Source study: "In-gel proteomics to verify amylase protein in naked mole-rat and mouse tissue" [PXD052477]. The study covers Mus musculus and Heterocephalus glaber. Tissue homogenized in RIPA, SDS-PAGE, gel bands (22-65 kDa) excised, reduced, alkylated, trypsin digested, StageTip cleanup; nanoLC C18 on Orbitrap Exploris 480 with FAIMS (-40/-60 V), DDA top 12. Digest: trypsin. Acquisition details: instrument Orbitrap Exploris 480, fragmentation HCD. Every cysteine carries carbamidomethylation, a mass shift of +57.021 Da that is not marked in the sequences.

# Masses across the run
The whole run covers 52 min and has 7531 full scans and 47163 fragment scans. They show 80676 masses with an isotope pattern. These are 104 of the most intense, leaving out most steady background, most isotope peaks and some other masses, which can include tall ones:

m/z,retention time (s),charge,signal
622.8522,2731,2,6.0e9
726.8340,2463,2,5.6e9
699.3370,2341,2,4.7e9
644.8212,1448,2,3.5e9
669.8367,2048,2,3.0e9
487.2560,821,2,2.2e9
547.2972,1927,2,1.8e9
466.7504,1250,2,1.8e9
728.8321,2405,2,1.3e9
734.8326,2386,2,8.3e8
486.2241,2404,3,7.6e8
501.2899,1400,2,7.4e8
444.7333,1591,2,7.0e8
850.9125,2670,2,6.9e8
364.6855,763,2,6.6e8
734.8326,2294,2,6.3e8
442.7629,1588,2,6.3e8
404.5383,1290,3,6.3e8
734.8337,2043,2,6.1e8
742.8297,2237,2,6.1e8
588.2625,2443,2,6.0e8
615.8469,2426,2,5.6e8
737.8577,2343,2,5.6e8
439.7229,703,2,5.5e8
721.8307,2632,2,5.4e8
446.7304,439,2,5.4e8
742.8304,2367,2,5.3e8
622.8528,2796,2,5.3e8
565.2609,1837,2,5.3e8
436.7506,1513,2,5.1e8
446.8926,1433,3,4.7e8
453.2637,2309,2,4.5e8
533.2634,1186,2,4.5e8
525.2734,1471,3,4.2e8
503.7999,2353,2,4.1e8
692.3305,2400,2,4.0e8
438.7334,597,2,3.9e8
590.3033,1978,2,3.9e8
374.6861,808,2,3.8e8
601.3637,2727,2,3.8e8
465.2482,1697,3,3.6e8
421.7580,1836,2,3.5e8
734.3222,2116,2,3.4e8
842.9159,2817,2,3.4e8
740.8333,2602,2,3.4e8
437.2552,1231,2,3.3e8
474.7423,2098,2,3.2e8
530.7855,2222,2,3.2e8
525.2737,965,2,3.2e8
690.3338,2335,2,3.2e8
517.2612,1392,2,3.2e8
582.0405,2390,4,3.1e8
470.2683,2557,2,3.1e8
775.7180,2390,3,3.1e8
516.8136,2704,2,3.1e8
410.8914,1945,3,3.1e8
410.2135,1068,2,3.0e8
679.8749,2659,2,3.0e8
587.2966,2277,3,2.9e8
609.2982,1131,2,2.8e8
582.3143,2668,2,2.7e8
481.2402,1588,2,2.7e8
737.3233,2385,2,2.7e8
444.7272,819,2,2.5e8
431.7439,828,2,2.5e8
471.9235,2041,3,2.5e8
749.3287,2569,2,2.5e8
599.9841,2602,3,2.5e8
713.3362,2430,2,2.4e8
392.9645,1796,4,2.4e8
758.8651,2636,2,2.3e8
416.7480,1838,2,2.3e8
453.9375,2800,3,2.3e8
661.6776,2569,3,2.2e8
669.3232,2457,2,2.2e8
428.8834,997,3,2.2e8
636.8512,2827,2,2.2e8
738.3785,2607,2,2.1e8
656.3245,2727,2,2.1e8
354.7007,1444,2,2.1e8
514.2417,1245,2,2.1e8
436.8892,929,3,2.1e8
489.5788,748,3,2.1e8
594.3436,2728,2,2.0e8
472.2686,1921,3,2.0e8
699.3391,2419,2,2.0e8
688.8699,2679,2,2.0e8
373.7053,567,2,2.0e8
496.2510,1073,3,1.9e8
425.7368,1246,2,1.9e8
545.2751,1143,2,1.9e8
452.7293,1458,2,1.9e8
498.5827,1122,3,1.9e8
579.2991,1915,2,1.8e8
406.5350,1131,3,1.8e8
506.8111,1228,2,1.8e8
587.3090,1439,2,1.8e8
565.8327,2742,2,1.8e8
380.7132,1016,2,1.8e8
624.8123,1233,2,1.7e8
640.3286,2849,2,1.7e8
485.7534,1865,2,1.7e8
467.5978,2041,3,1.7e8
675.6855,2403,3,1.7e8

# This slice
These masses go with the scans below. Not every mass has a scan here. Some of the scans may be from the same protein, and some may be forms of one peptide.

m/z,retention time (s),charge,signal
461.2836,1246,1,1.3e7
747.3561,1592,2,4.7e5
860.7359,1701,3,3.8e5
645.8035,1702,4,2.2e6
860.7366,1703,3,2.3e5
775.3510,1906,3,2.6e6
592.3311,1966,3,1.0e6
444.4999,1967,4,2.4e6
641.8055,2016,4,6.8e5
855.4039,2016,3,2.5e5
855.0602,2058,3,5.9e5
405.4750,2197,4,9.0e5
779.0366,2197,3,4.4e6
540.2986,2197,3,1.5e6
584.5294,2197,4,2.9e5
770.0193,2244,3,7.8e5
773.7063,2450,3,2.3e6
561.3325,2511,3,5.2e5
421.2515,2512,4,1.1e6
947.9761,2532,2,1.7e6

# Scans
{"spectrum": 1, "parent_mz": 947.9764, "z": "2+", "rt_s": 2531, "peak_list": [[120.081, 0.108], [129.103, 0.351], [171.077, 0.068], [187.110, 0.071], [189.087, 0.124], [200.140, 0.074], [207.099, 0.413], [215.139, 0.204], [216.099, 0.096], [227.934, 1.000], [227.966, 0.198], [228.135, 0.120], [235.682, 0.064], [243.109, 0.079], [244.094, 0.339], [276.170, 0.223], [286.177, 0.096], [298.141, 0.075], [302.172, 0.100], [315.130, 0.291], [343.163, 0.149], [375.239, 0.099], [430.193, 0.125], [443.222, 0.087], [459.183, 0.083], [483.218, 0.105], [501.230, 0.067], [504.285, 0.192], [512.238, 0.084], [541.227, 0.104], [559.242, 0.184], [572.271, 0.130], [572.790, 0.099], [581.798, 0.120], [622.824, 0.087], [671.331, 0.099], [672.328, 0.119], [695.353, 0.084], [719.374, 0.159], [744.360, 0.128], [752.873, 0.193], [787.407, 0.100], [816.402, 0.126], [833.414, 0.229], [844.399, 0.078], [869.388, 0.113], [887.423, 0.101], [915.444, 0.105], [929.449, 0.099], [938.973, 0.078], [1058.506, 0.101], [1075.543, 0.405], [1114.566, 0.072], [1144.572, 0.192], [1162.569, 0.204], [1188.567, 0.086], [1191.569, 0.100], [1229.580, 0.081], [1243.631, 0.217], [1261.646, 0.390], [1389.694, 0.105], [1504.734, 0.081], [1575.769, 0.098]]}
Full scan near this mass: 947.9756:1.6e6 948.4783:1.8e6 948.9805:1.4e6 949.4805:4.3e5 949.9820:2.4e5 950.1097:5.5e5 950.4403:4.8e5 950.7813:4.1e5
Identified fragments:
ion	m/z
imm. F	120.08
SV internal	187.11
y2-H2O	189.09
NI-CO internal	200.14
y2	207.10
LT internal	215.14
SQ internal	216.10
NI internal	228.14
QN internal	243.11
QD internal	244.09
b2	276.17
ALT internal	286.18
y3-H2O	302.17
QDA internal	315.13
VQD internal	343.16
b3	375.24
SVQD internal	430.19
SQNI internal	443.22
ESQN internal	459.18
b4	504.29
b10-H2O++	572.79
b10++	581.80
b11-NH3++	622.82
b12++	695.35
b6	719.37
b13-NH3++	744.36
b13++	752.87
b7-NH3	816.40
b7	833.41
precursor-H2O++	938.97
b9-NH3	1058.51
b9	1075.54
b10-H2O	1144.57
b10	1162.57
b11-H2O	1243.63
b11	1261.65
b12	1389.69
b13	1504.73
b14	1575.77
Candidate sequences:
  FKVESQNIESVQDALTS [0.99]
Protein: Oxaloacetate tautomerase FAHD1, mitochondrial (Fahd1, G5BY62, Heterocephalus glaber)

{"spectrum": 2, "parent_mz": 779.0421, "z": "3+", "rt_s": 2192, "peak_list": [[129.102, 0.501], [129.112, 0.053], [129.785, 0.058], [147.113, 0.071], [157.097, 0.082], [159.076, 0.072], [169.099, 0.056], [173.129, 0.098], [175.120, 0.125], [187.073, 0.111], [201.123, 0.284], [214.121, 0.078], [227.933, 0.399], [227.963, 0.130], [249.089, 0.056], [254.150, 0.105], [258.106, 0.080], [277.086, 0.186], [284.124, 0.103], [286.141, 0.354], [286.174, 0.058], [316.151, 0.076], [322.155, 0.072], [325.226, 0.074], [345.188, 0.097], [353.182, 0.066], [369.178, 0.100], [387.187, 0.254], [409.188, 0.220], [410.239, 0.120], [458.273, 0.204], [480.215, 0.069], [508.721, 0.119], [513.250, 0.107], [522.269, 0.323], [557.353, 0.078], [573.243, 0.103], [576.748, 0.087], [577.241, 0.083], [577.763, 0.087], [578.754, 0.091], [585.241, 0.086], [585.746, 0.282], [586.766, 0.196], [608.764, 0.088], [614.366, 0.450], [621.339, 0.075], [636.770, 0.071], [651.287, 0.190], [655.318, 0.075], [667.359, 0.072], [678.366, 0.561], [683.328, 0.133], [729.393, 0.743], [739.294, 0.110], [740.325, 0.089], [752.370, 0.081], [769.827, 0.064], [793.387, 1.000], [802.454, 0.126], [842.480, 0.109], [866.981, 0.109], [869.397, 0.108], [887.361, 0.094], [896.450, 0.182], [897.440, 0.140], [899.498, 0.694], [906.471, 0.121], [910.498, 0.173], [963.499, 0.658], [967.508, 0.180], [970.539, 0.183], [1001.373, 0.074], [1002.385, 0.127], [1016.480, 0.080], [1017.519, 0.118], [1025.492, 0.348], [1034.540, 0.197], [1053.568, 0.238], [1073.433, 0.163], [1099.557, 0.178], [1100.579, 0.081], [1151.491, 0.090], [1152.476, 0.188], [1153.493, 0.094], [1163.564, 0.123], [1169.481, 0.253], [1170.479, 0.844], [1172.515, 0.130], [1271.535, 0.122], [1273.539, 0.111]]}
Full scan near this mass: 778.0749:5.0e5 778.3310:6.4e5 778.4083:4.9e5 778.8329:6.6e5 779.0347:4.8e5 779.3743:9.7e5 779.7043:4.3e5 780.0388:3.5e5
Identified fragments:
ion	m/z
a2	129.10
b2	157.10
y1	175.12
b3	214.12
VGP internal	254.15
EAG internal	258.11
GID internal	286.14
y2	322.16
PVK internal	325.23
y3-CH4SO	345.19
y3	409.19
b5	410.24
y4-CH4SO	458.27
b10++	513.25
y4	522.27
b11-H2O++	577.76
b11++	586.77
y6-CH4SO	614.37
y5	621.34
b12++	651.29
y6	678.37
y7-CH4SO	729.39
y7	793.39
y8-CH4SO	842.48
b9	896.45
y9-CH4SO	899.50
y8	906.47
y9	963.50
y10-CH4SO	970.54
y10-NH3	1017.52
b10	1025.49
y10	1034.54
y11	1163.56
b11	1172.52
Candidate sequences:
  GVGPVKENDEM(+15.99)EAGIDGVISM(+15.99)R [0.90]
Protein: Oxaloacetate tautomerase FAHD1, mitochondrial (Fahd1, G5BY62, Heterocephalus glaber)

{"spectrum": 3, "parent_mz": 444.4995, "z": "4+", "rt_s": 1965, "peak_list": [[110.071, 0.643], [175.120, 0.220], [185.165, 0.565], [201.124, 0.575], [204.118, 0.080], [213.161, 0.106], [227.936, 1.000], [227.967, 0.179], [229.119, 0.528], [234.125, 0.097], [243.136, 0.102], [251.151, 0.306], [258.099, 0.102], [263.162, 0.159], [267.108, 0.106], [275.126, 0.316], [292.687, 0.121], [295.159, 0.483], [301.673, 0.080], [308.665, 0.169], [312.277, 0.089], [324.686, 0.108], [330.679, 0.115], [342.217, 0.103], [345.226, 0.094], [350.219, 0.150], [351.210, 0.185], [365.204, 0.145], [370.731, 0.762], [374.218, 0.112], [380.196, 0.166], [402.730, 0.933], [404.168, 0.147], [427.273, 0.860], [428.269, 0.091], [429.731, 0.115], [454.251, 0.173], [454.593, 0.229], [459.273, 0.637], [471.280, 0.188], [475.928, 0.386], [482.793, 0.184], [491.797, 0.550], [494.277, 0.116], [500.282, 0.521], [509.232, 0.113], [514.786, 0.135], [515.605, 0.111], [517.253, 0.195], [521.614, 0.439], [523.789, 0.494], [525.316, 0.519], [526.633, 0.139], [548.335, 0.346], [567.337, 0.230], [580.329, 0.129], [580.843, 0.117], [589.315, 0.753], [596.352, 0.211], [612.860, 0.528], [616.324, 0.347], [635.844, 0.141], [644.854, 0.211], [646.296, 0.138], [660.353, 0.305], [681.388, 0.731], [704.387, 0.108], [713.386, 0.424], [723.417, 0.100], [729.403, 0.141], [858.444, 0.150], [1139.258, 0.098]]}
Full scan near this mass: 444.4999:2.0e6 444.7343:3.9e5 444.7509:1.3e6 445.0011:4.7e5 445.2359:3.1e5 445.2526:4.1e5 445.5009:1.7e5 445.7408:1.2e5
Identified fragments:
ion	m/z
imm. H	110.07
y1	175.12
a2	185.17
b2	213.16
y5-CH4SO++	292.69
b5++	308.67
y5++	324.69
b3	350.22
b6++	365.20
y7-CH4SO++	370.73
y6++	374.22
HEL internal	380.20
y7++	402.73
HHE internal	404.17
y8-CH4SO++	427.27
b7++	429.73
y8++	459.27
y4-CH4SO	471.28
y12+++	475.93
y9-CH4SO++	491.80
b9++	514.79
LHHE internal	517.25
y13+++	521.61
y9++	523.79
y10-CH4SO++	548.34
y10++	580.33
y11-CH4SO++	612.86
b5	616.32
y11-H2O++	635.84
y11++	644.85
y12-CH4SO++	681.39
y12-H2O++	704.39
y12++	713.39
b6	729.40
b7	858.44
Candidate sequences:
  VLHHELELGVIM(+15.99)GRR [0.99]
Protein: Oxaloacetate tautomerase FAHD1, mitochondrial (Fahd1, G5BY62, Heterocephalus glaber)

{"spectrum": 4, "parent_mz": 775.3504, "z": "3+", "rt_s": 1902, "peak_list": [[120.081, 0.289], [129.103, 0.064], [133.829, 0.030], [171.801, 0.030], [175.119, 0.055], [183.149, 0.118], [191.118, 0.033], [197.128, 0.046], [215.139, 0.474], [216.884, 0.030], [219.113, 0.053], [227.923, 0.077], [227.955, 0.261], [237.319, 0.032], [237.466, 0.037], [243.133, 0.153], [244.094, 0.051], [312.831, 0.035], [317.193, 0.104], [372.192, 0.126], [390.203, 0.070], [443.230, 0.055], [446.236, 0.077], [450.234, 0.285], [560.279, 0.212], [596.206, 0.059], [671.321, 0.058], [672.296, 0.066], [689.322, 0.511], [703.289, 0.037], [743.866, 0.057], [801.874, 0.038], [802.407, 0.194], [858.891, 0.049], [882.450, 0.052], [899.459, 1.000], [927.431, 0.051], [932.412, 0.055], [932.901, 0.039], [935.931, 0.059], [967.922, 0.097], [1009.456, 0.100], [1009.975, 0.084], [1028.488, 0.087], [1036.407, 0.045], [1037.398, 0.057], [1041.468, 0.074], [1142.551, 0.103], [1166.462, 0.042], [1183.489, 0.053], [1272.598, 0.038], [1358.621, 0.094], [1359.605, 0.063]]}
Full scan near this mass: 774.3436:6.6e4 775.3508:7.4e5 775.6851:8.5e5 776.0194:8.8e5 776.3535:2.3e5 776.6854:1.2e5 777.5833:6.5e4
Identified fragments:
ion	m/z
imm. F	120.08
y1	175.12
FA-CO internal	191.12
a2	215.14
FA internal	219.11
b2	243.13
EN internal	244.09
y3	317.19
b3-H2O	372.19
b3	390.20
b4-H2O	443.23
y4	446.24
y8++	450.23
y5	560.28
y6-H2O	671.32
y6-NH3	672.30
y6	689.32
y13++	743.87
y7	802.41
y15++	858.89
y8	899.46
y16++	932.41
y17-CH4SO++	935.93
y17++	967.92
y18-CH4SO++	1009.46
y9	1028.49
y18++	1041.47
y10	1142.55
y12	1358.62
Candidate sequences:
  EIFAM(+15.99)DDKSENEPIENEAAR [0.99]
Protein: Succinate--CoA ligase [GDP-forming] subunit beta, mitochondrial (SUCLG2, A0A0P6K1Z4, Heterocephalus glaber)

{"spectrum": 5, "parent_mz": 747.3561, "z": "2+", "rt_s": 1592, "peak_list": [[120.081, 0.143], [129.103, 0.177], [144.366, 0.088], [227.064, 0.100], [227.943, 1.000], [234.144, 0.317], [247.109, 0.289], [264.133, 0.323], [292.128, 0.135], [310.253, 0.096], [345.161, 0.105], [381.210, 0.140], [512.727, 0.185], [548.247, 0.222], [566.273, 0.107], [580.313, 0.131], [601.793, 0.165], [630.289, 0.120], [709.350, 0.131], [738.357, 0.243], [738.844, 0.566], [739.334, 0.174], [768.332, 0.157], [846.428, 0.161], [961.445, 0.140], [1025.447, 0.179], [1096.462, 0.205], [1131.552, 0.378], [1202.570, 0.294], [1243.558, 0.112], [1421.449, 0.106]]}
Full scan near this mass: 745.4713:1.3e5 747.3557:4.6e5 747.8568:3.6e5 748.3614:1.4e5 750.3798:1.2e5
Identified fragments:
ion	m/z
imm. F	120.08
y1-H2O	129.10
y2	234.14
a2	264.13
b2	292.13
b3-H2O	345.16
y3	381.21
b9-H2O++	512.73
b10-H2O++	548.25
y10++	566.27
y5	580.31
y11++	601.79
b6-H2O	630.29
y6	709.35
precursor-H2O++	738.36
precursor-NH3++	738.84
b7-NH3	768.33
y8	961.45
b9-NH3	1025.45
b10-NH3	1096.46
y10	1131.55
y11	1202.57
b11-NH3	1243.56
Candidate sequences:
  QYAGLDHEQAFSK [0.99]
Protein: Sigma non-opioid intracellular receptor 1 (Sigmar1, A0AAX6NWF8, Heterocephalus glaber)

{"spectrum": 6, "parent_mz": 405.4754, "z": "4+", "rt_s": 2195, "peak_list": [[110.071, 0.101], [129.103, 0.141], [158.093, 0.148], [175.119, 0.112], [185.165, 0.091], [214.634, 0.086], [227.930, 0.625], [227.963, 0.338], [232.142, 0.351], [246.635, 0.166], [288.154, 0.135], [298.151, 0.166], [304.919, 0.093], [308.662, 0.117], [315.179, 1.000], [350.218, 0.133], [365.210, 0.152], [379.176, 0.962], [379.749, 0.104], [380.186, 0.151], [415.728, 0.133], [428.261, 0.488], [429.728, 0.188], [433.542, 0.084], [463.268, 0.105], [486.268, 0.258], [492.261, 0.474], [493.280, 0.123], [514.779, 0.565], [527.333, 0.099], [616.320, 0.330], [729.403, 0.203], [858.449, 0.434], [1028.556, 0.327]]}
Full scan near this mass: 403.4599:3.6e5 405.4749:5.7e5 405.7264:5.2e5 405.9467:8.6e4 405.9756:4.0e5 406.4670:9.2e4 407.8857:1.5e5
Against scan 3, this peptide measures about 156.10 Da lighter. The peaks in common include scan 3's b5, b5++, b6, b6++, b7, b7++, b9++ and y1. Moved by the same mass, divided by the ion's charge: scan 3's y5++ to 246.64 (y4++ here).
Identified fragments:
ion	m/z
imm. H	110.07
y1-NH3	158.09
y1	175.12
a2	185.17
y4-CH4SO++	214.63
y2	232.14
y4++	246.64
b5++	308.66
y3-CH4SO	315.18
b3	350.22
b6++	365.21
y3	379.18
y4-CH4SO	428.26
b7++	429.73
b8++	486.27
y4	492.26
y9-H2O++	493.28
b9++	514.78
y5-CH4SO	527.33
b5	616.32
b6	729.40
b7	858.45
b9	1028.56
Candidate sequences:
  VLHHELELGVIM(+15.99)GR [0.99]
Protein: Oxaloacetate tautomerase FAHD1, mitochondrial (Fahd1, G5BY62, Heterocephalus glaber)

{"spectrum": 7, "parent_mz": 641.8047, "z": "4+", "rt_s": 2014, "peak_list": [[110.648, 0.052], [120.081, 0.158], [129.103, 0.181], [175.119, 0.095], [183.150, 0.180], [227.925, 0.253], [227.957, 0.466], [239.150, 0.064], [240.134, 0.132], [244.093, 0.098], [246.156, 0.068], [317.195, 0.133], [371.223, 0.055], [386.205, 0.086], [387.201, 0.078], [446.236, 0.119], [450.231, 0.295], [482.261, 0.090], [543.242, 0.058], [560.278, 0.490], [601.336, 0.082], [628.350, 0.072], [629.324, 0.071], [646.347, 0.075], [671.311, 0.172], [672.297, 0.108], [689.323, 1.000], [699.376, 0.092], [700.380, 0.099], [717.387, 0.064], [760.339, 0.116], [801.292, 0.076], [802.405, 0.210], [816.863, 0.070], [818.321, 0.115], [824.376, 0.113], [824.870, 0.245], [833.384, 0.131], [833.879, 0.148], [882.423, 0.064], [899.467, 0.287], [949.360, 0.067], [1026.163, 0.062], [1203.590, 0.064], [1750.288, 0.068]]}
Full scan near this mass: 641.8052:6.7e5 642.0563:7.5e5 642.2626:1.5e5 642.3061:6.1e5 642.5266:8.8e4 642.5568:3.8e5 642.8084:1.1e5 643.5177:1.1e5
Against scan 4, this peptide measures about 240.16 Da heavier. The peaks in common include scan 4's y1, y3, y4, y5, y6, y7, y8 and y8++.
Identified fragments:
ion	m/z
imm. F	120.08
y1	175.12
b2-H2O	239.15
b2-NH3	240.13
EN internal	244.09
y2	246.16
y3	317.20
b3	386.21
y4	446.24
y8++	450.23
b4-NH3	482.26
y5	560.28
b5-H2O	628.35
b5-NH3	629.32
b5	646.35
y6-H2O	671.31
y6-NH3	672.30
y6	689.32
b6-H2O	699.38
b6	717.39
b13-NH3++	760.34
y7	802.41
b14-H2O++	824.38
b14-NH3++	824.87
b14++	833.38
b14++ isotope	833.88
y8-NH3	882.42
y8	899.47
Candidate sequences:
  QKEIFAMDDKSENEPIENEAAR [0.99]
Protein: Succinate--CoA ligase [GDP-forming] subunit beta, mitochondrial (SUCLG2, A0A0P6K1Z4, Heterocephalus glaber)

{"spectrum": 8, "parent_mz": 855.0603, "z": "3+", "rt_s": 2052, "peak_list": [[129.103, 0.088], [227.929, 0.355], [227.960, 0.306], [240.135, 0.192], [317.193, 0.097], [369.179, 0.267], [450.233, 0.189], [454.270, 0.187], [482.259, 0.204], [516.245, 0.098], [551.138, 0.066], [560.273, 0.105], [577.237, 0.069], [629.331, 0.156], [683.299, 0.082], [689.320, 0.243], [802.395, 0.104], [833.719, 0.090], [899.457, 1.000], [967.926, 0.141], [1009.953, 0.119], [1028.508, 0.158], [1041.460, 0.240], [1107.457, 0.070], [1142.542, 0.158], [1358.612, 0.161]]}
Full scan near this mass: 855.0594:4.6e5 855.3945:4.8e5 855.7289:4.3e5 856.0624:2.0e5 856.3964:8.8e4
Compared with scan 7, the neutral mass is about 1.03 Da lighter. Recurring here: that scan's y3, y5, y6, y7, y8 and y8++.
Identified fragments:
ion	m/z
b2	240.14
y3	317.19
b3	369.18
y8++	450.23
a4	454.27
b4	482.26
y5	560.27
b5	629.33
y6	689.32
y7	802.40
y8	899.46
y17++	967.93
y9	1028.51
y18++	1041.46
y10	1142.54
y12	1358.61
Candidate sequences:
  (-17.03)-QKEIFAM(+15.99)DDKSENEPIENEAAR [0.99]
Protein: Succinate--CoA ligase [GDP-forming] subunit beta, mitochondrial (SUCLG2, A0A0P6K1Z4, Heterocephalus glaber)

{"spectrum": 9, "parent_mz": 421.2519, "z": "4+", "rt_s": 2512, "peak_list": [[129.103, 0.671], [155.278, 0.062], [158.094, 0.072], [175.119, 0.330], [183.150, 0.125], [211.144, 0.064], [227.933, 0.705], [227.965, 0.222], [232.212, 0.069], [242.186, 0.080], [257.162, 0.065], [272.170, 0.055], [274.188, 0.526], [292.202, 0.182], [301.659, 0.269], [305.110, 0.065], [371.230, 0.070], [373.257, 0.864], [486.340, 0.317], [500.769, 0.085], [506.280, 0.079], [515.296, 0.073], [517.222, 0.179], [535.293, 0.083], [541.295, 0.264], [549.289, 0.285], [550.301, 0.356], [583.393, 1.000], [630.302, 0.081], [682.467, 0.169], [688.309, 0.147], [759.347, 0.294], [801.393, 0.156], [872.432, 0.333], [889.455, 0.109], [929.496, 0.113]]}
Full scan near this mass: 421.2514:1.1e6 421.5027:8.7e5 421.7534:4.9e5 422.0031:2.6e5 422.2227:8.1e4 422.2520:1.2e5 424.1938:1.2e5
Identified fragments:
ion	m/z
y1-NH3	158.09
y1	175.12
PL-CO internal	183.15
PL internal	211.14
LK internal	242.19
y2-NH3	257.16
y2	274.19
y5++	292.20
ELK internal	371.23
y3	373.26
y4	486.34
b8++	500.77
b4	517.22
b9-H2O++	541.30
b9++	550.30
y5	583.39
b5	630.30
y6	682.47
b6	759.35
b7	872.43
Candidate sequences:
  ACRELELKVPLVVR [0.99]
Protein: Succinate--CoA ligase [GDP-forming] subunit beta, mitochondrial (SUCLG2, A0A0P6K1Z4, Heterocephalus glaber)

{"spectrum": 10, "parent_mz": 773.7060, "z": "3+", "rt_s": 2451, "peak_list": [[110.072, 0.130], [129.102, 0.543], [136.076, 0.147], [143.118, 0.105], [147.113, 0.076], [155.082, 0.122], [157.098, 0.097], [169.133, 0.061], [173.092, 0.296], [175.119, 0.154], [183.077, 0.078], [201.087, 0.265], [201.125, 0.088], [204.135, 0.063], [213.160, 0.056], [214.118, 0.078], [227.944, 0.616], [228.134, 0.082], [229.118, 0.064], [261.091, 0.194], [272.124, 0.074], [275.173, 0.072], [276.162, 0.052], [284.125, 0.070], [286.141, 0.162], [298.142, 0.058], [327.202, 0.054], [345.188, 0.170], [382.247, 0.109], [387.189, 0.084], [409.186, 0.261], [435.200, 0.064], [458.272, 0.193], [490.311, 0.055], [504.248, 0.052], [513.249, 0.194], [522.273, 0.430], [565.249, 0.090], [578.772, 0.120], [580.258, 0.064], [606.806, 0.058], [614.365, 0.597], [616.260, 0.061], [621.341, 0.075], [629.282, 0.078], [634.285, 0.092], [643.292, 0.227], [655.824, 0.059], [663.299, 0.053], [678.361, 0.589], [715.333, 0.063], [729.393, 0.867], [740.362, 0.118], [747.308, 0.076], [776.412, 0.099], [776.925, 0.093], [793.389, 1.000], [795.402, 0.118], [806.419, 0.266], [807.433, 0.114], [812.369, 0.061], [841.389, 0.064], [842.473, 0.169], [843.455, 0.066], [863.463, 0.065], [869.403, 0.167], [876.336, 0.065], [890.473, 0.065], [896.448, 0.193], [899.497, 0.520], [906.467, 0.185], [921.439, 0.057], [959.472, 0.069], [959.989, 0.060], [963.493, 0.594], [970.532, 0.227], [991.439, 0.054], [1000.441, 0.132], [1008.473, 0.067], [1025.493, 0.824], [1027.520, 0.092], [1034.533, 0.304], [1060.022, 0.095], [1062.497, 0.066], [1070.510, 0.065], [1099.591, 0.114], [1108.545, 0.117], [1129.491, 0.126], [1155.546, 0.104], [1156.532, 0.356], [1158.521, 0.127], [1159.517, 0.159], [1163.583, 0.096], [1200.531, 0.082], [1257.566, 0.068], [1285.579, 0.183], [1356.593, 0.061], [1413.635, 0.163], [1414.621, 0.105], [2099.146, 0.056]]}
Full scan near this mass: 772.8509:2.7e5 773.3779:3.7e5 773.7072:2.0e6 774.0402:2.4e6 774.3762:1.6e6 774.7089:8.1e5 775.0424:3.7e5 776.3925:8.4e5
Relative to scan 2, this peptide measures about 16.01 Da lighter. Shared peaks include that scan's y4, y5, y6, y7, y8, y9, y10 and y11. Shifted by that mass, divided by the ion's charge: scan 2's b11 to 1156.53, b11++ to 578.77, b12++ to 643.29.
Identified fragments:
ion	m/z
a2	129.10
GP internal	155.08
b2	157.10
EA-CO internal	173.09
y1	175.12
EA-H2O internal	183.08
EA internal	201.09
IS internal	201.13
VI internal	213.16
b3	214.12
ID internal	229.12
EM internal	261.09
DGV internal	272.12
GID internal	286.14
y3-CH4SO	345.19
GPVK internal	382.25
y3	409.19
y4-CH4SO	458.27
b10-H2O++	504.25
b10++	513.25
y4	522.27
b11++	578.77
y6-CH4SO	614.37
y5	621.34
b12-H2O++	634.29
b12++	643.29
y6	678.36
y7-CH4SO	729.39
y7	793.39
b16-H2O++	812.37
y8-CH4SO	842.47
b9	896.45
y9-CH4SO	899.50
y8	906.47
y9	963.49
y10-CH4SO	970.53
b10-NH3	1008.47
b10	1025.49
y10	1034.53
b11	1156.53
y11	1163.58
b12	1285.58
b14	1413.64
Candidate sequences:
  GVGPVKENDEMEAGIDGVISM(+15.99)R [0.99]
Protein: Oxaloacetate tautomerase FAHD1, mitochondrial (Fahd1, G5BY62, Heterocephalus glaber)
Further peaks fit a co-eluting peptide: GAVYSFDPVGSYQR [z=2] - b3 228.13, y7 806.42, y8 921.44, y10 1155.55

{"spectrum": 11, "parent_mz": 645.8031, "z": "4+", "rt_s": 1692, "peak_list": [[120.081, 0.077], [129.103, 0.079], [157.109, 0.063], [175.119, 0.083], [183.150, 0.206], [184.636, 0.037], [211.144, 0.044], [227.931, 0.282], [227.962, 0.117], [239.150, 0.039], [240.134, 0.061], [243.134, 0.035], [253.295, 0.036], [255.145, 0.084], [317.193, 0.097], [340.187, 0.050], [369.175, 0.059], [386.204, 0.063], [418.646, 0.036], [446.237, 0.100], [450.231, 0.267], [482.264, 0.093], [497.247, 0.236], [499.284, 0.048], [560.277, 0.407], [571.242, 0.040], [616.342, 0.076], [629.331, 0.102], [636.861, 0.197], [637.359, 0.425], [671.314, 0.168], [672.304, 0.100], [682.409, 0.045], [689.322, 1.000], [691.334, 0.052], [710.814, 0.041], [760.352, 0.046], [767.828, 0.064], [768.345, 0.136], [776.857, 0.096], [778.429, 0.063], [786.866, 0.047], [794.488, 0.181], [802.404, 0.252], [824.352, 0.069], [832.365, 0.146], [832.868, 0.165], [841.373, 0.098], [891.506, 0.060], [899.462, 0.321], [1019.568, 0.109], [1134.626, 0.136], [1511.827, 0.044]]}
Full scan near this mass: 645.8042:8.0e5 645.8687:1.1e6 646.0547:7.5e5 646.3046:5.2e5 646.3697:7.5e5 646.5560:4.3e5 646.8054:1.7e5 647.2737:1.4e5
Compared with scan 7, the neutral mass is about 15.99 Da heavier. The peaks in common include scan 7's y1, y3, y4, y5, y6, y7, y8 and y8++. Shifted by that mass, divided by the ion's charge: that scan's b14++ to 841.37.
Identified fragments:
ion	m/z
b2-H2O++	120.08
y1-H2O	157.11
y1	175.12
PI-CO internal	183.15
PI internal	211.14
b2-H2O	239.15
b2-NH3	240.13
EI internal	243.13
y3	317.19
EPI internal	340.19
b3-NH3	369.18
b3	386.20
y4	446.24
y8++	450.23
b4-NH3	482.26
b4	499.28
y5	560.28
b5-NH3	629.33
y6-H2O	671.31
y6-NH3	672.30
y6	689.32
b12-H2O++	710.81
b13-NH3++	768.35
b13++	776.86
y7	802.40
b14-H2O++	832.37
b14-NH3++	832.87
b14++	841.37
y8	899.46
Candidate sequences:
  QKEIFAM(+15.99)DDKSENEPIENEAAR [0.90]
Protein: Succinate--CoA ligase [GDP-forming] subunit beta, mitochondrial (SUCLG2, A0A0P6K1Z4, Heterocephalus glaber)
Further peaks fit a co-eluting peptide: RPQDLPAIQPR [z=2] - b4 497.25, y7 794.49, b8 891.51, b9 1019.57, y10 1134.63

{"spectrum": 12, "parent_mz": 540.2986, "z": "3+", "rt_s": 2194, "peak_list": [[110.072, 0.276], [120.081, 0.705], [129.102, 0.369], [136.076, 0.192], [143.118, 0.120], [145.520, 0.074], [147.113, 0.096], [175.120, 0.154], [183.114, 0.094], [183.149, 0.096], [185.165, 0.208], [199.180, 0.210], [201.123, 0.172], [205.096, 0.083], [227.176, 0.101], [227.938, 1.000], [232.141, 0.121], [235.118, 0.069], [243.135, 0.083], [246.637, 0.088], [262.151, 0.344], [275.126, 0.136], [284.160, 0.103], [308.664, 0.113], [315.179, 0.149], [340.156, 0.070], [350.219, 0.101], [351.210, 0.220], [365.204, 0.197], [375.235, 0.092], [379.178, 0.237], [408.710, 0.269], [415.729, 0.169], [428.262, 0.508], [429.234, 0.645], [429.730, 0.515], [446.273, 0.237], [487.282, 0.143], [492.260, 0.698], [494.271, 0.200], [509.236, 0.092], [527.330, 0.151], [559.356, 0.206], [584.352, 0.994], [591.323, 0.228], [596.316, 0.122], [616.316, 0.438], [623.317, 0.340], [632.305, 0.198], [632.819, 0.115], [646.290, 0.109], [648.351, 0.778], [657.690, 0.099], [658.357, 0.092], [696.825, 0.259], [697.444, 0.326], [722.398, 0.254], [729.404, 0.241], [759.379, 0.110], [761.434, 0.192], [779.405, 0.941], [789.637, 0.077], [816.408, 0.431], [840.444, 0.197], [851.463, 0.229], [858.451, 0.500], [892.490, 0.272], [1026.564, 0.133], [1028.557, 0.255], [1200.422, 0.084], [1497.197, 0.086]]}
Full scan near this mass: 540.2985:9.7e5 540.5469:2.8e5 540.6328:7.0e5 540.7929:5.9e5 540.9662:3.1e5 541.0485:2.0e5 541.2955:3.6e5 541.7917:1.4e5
The same neutral mass as scan 6, at another charge and at about the same time. Shared peaks include that scan's b7, b7++, b9, y1, y2, y3, y4 and y4++.
Identified fragments:
ion	m/z
imm. H	110.07
y1	175.12
a2	185.17
y2	232.14
y4++	246.64
b5++	308.66
y3-CH4SO	315.18
b3	350.22
b6++	365.20
y3	379.18
y4-CH4SO	428.26
b7++	429.73
b4	487.28
y4	492.26
HELE internal	509.24
y5-CH4SO	527.33
y6-CH4SO	584.35
y5	591.32
b5	616.32
y6	648.35
b6	729.40
y7	761.43
b7-H2O	840.44
b7	858.45
b9	1028.56
Candidate sequences:
  VLHHELELGVIM(+15.99)GR [0.99]
Protein: Oxaloacetate tautomerase FAHD1, mitochondrial (Fahd1, G5BY62, Heterocephalus glaber)

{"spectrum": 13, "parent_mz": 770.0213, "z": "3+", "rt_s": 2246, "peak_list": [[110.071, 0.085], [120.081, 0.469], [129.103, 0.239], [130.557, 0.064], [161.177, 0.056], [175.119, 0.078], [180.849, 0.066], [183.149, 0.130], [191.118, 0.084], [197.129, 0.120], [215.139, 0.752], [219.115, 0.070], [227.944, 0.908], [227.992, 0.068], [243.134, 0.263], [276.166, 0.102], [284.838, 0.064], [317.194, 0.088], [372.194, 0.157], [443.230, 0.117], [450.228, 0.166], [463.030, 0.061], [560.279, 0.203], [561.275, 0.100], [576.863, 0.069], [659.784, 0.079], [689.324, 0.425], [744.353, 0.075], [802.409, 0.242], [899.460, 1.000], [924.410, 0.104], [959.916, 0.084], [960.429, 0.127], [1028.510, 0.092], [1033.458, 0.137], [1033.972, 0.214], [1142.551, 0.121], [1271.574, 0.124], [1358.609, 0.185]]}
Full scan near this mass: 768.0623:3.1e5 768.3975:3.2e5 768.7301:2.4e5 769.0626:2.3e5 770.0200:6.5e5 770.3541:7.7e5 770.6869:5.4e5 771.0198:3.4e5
Relative to scan 4, this peptide measures about 15.99 Da lighter. Recurring here: scan 4's y5, y6, y7, y8, y8++, y9, y10 and y12. Shifted by that mass, divided by the ion's charge: scan 4's y16++ to 924.41, y17++ to 959.92, y18++ to 1033.46.
Identified fragments:
ion	m/z
imm. F	120.08
y1	175.12
FA-CO internal	191.12
a2	215.14
FA internal	219.12
b2	243.13
y3	317.19
b3-H2O	372.19
b4-H2O	443.23
y8++	450.23
y5	560.28
y6	689.32
y7	802.41
y8	899.46
y16++	924.41
y17++	959.92
y9	1028.51
y18++	1033.46
y10	1142.55
y11	1271.57
y12	1358.61
Candidate sequences:
  EIFAMDDKSENEPIENEAAR [0.99]
Protein: Succinate--CoA ligase [GDP-forming] subunit beta, mitochondrial (SUCLG2, A0A0P6K1Z4, Heterocephalus glaber)

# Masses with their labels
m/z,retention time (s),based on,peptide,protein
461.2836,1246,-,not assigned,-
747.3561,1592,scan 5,QYAGLDHEQAFSK,Sigmar1
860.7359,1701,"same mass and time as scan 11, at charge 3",QKEIFAM(+15.99)DDKSENEPIENEAAR,SUCLG2
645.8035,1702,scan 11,QKEIFAM(+15.99)DDKSENEPIENEAAR,SUCLG2
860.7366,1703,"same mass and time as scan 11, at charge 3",QKEIFAM(+15.99)DDKSENEPIENEAAR,SUCLG2
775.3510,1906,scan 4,EIFAM(+15.99)DDKSENEPIENEAAR,SUCLG2
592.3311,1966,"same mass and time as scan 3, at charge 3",VLHHELELGVIM(+15.99)GRR,Fahd1
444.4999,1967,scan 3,VLHHELELGVIM(+15.99)GRR,Fahd1
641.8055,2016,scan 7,QKEIFAMDDKSENEPIENEAAR,SUCLG2
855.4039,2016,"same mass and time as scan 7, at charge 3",QKEIFAMDDKSENEPIENEAAR,SUCLG2
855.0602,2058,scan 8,(-17.03)-QKEIFAM(+15.99)DDKSENEPIENEAAR,SUCLG2
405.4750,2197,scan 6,VLHHELELGVIM(+15.99)GR,Fahd1
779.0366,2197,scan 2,GVGPVKENDEM(+15.99)EAGIDGVISM(+15.99)R,Fahd1
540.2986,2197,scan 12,VLHHELELGVIM(+15.99)GR,Fahd1
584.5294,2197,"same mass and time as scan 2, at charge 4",GVGPVKENDEM(+15.99)EAGIDGVISM(+15.99)R,Fahd1
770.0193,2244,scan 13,EIFAMDDKSENEPIENEAAR,SUCLG2
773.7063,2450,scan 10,GVGPVKENDEMEAGIDGVISM(+15.99)R,Fahd1
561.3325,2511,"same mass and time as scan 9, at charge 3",ACRELELKVPLVVR,SUCLG2
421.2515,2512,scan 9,ACRELELKVPLVVR,SUCLG2
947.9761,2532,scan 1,FKVESQNIESVQDALTS,Fahd1

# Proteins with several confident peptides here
- Scans 1, 2, 3, 6, 10 and 12: 4 peptides of Oxaloacetate tautomerase FAHD1, mitochondrial (Fahd1, G5BY62, Heterocephalus glaber). These scans cover residues 64-78 and 192-230 of its 230 residues.
- Scans 4, 7, 8, 9, 11 and 13: 3 peptides of Succinate--CoA ligase [GDP-forming] subunit beta, mitochondrial (SUCLG2, A0A0P6K1Z4, Heterocephalus glaber). These scans cover residues 270-291 and 379-392 of its 432 residues.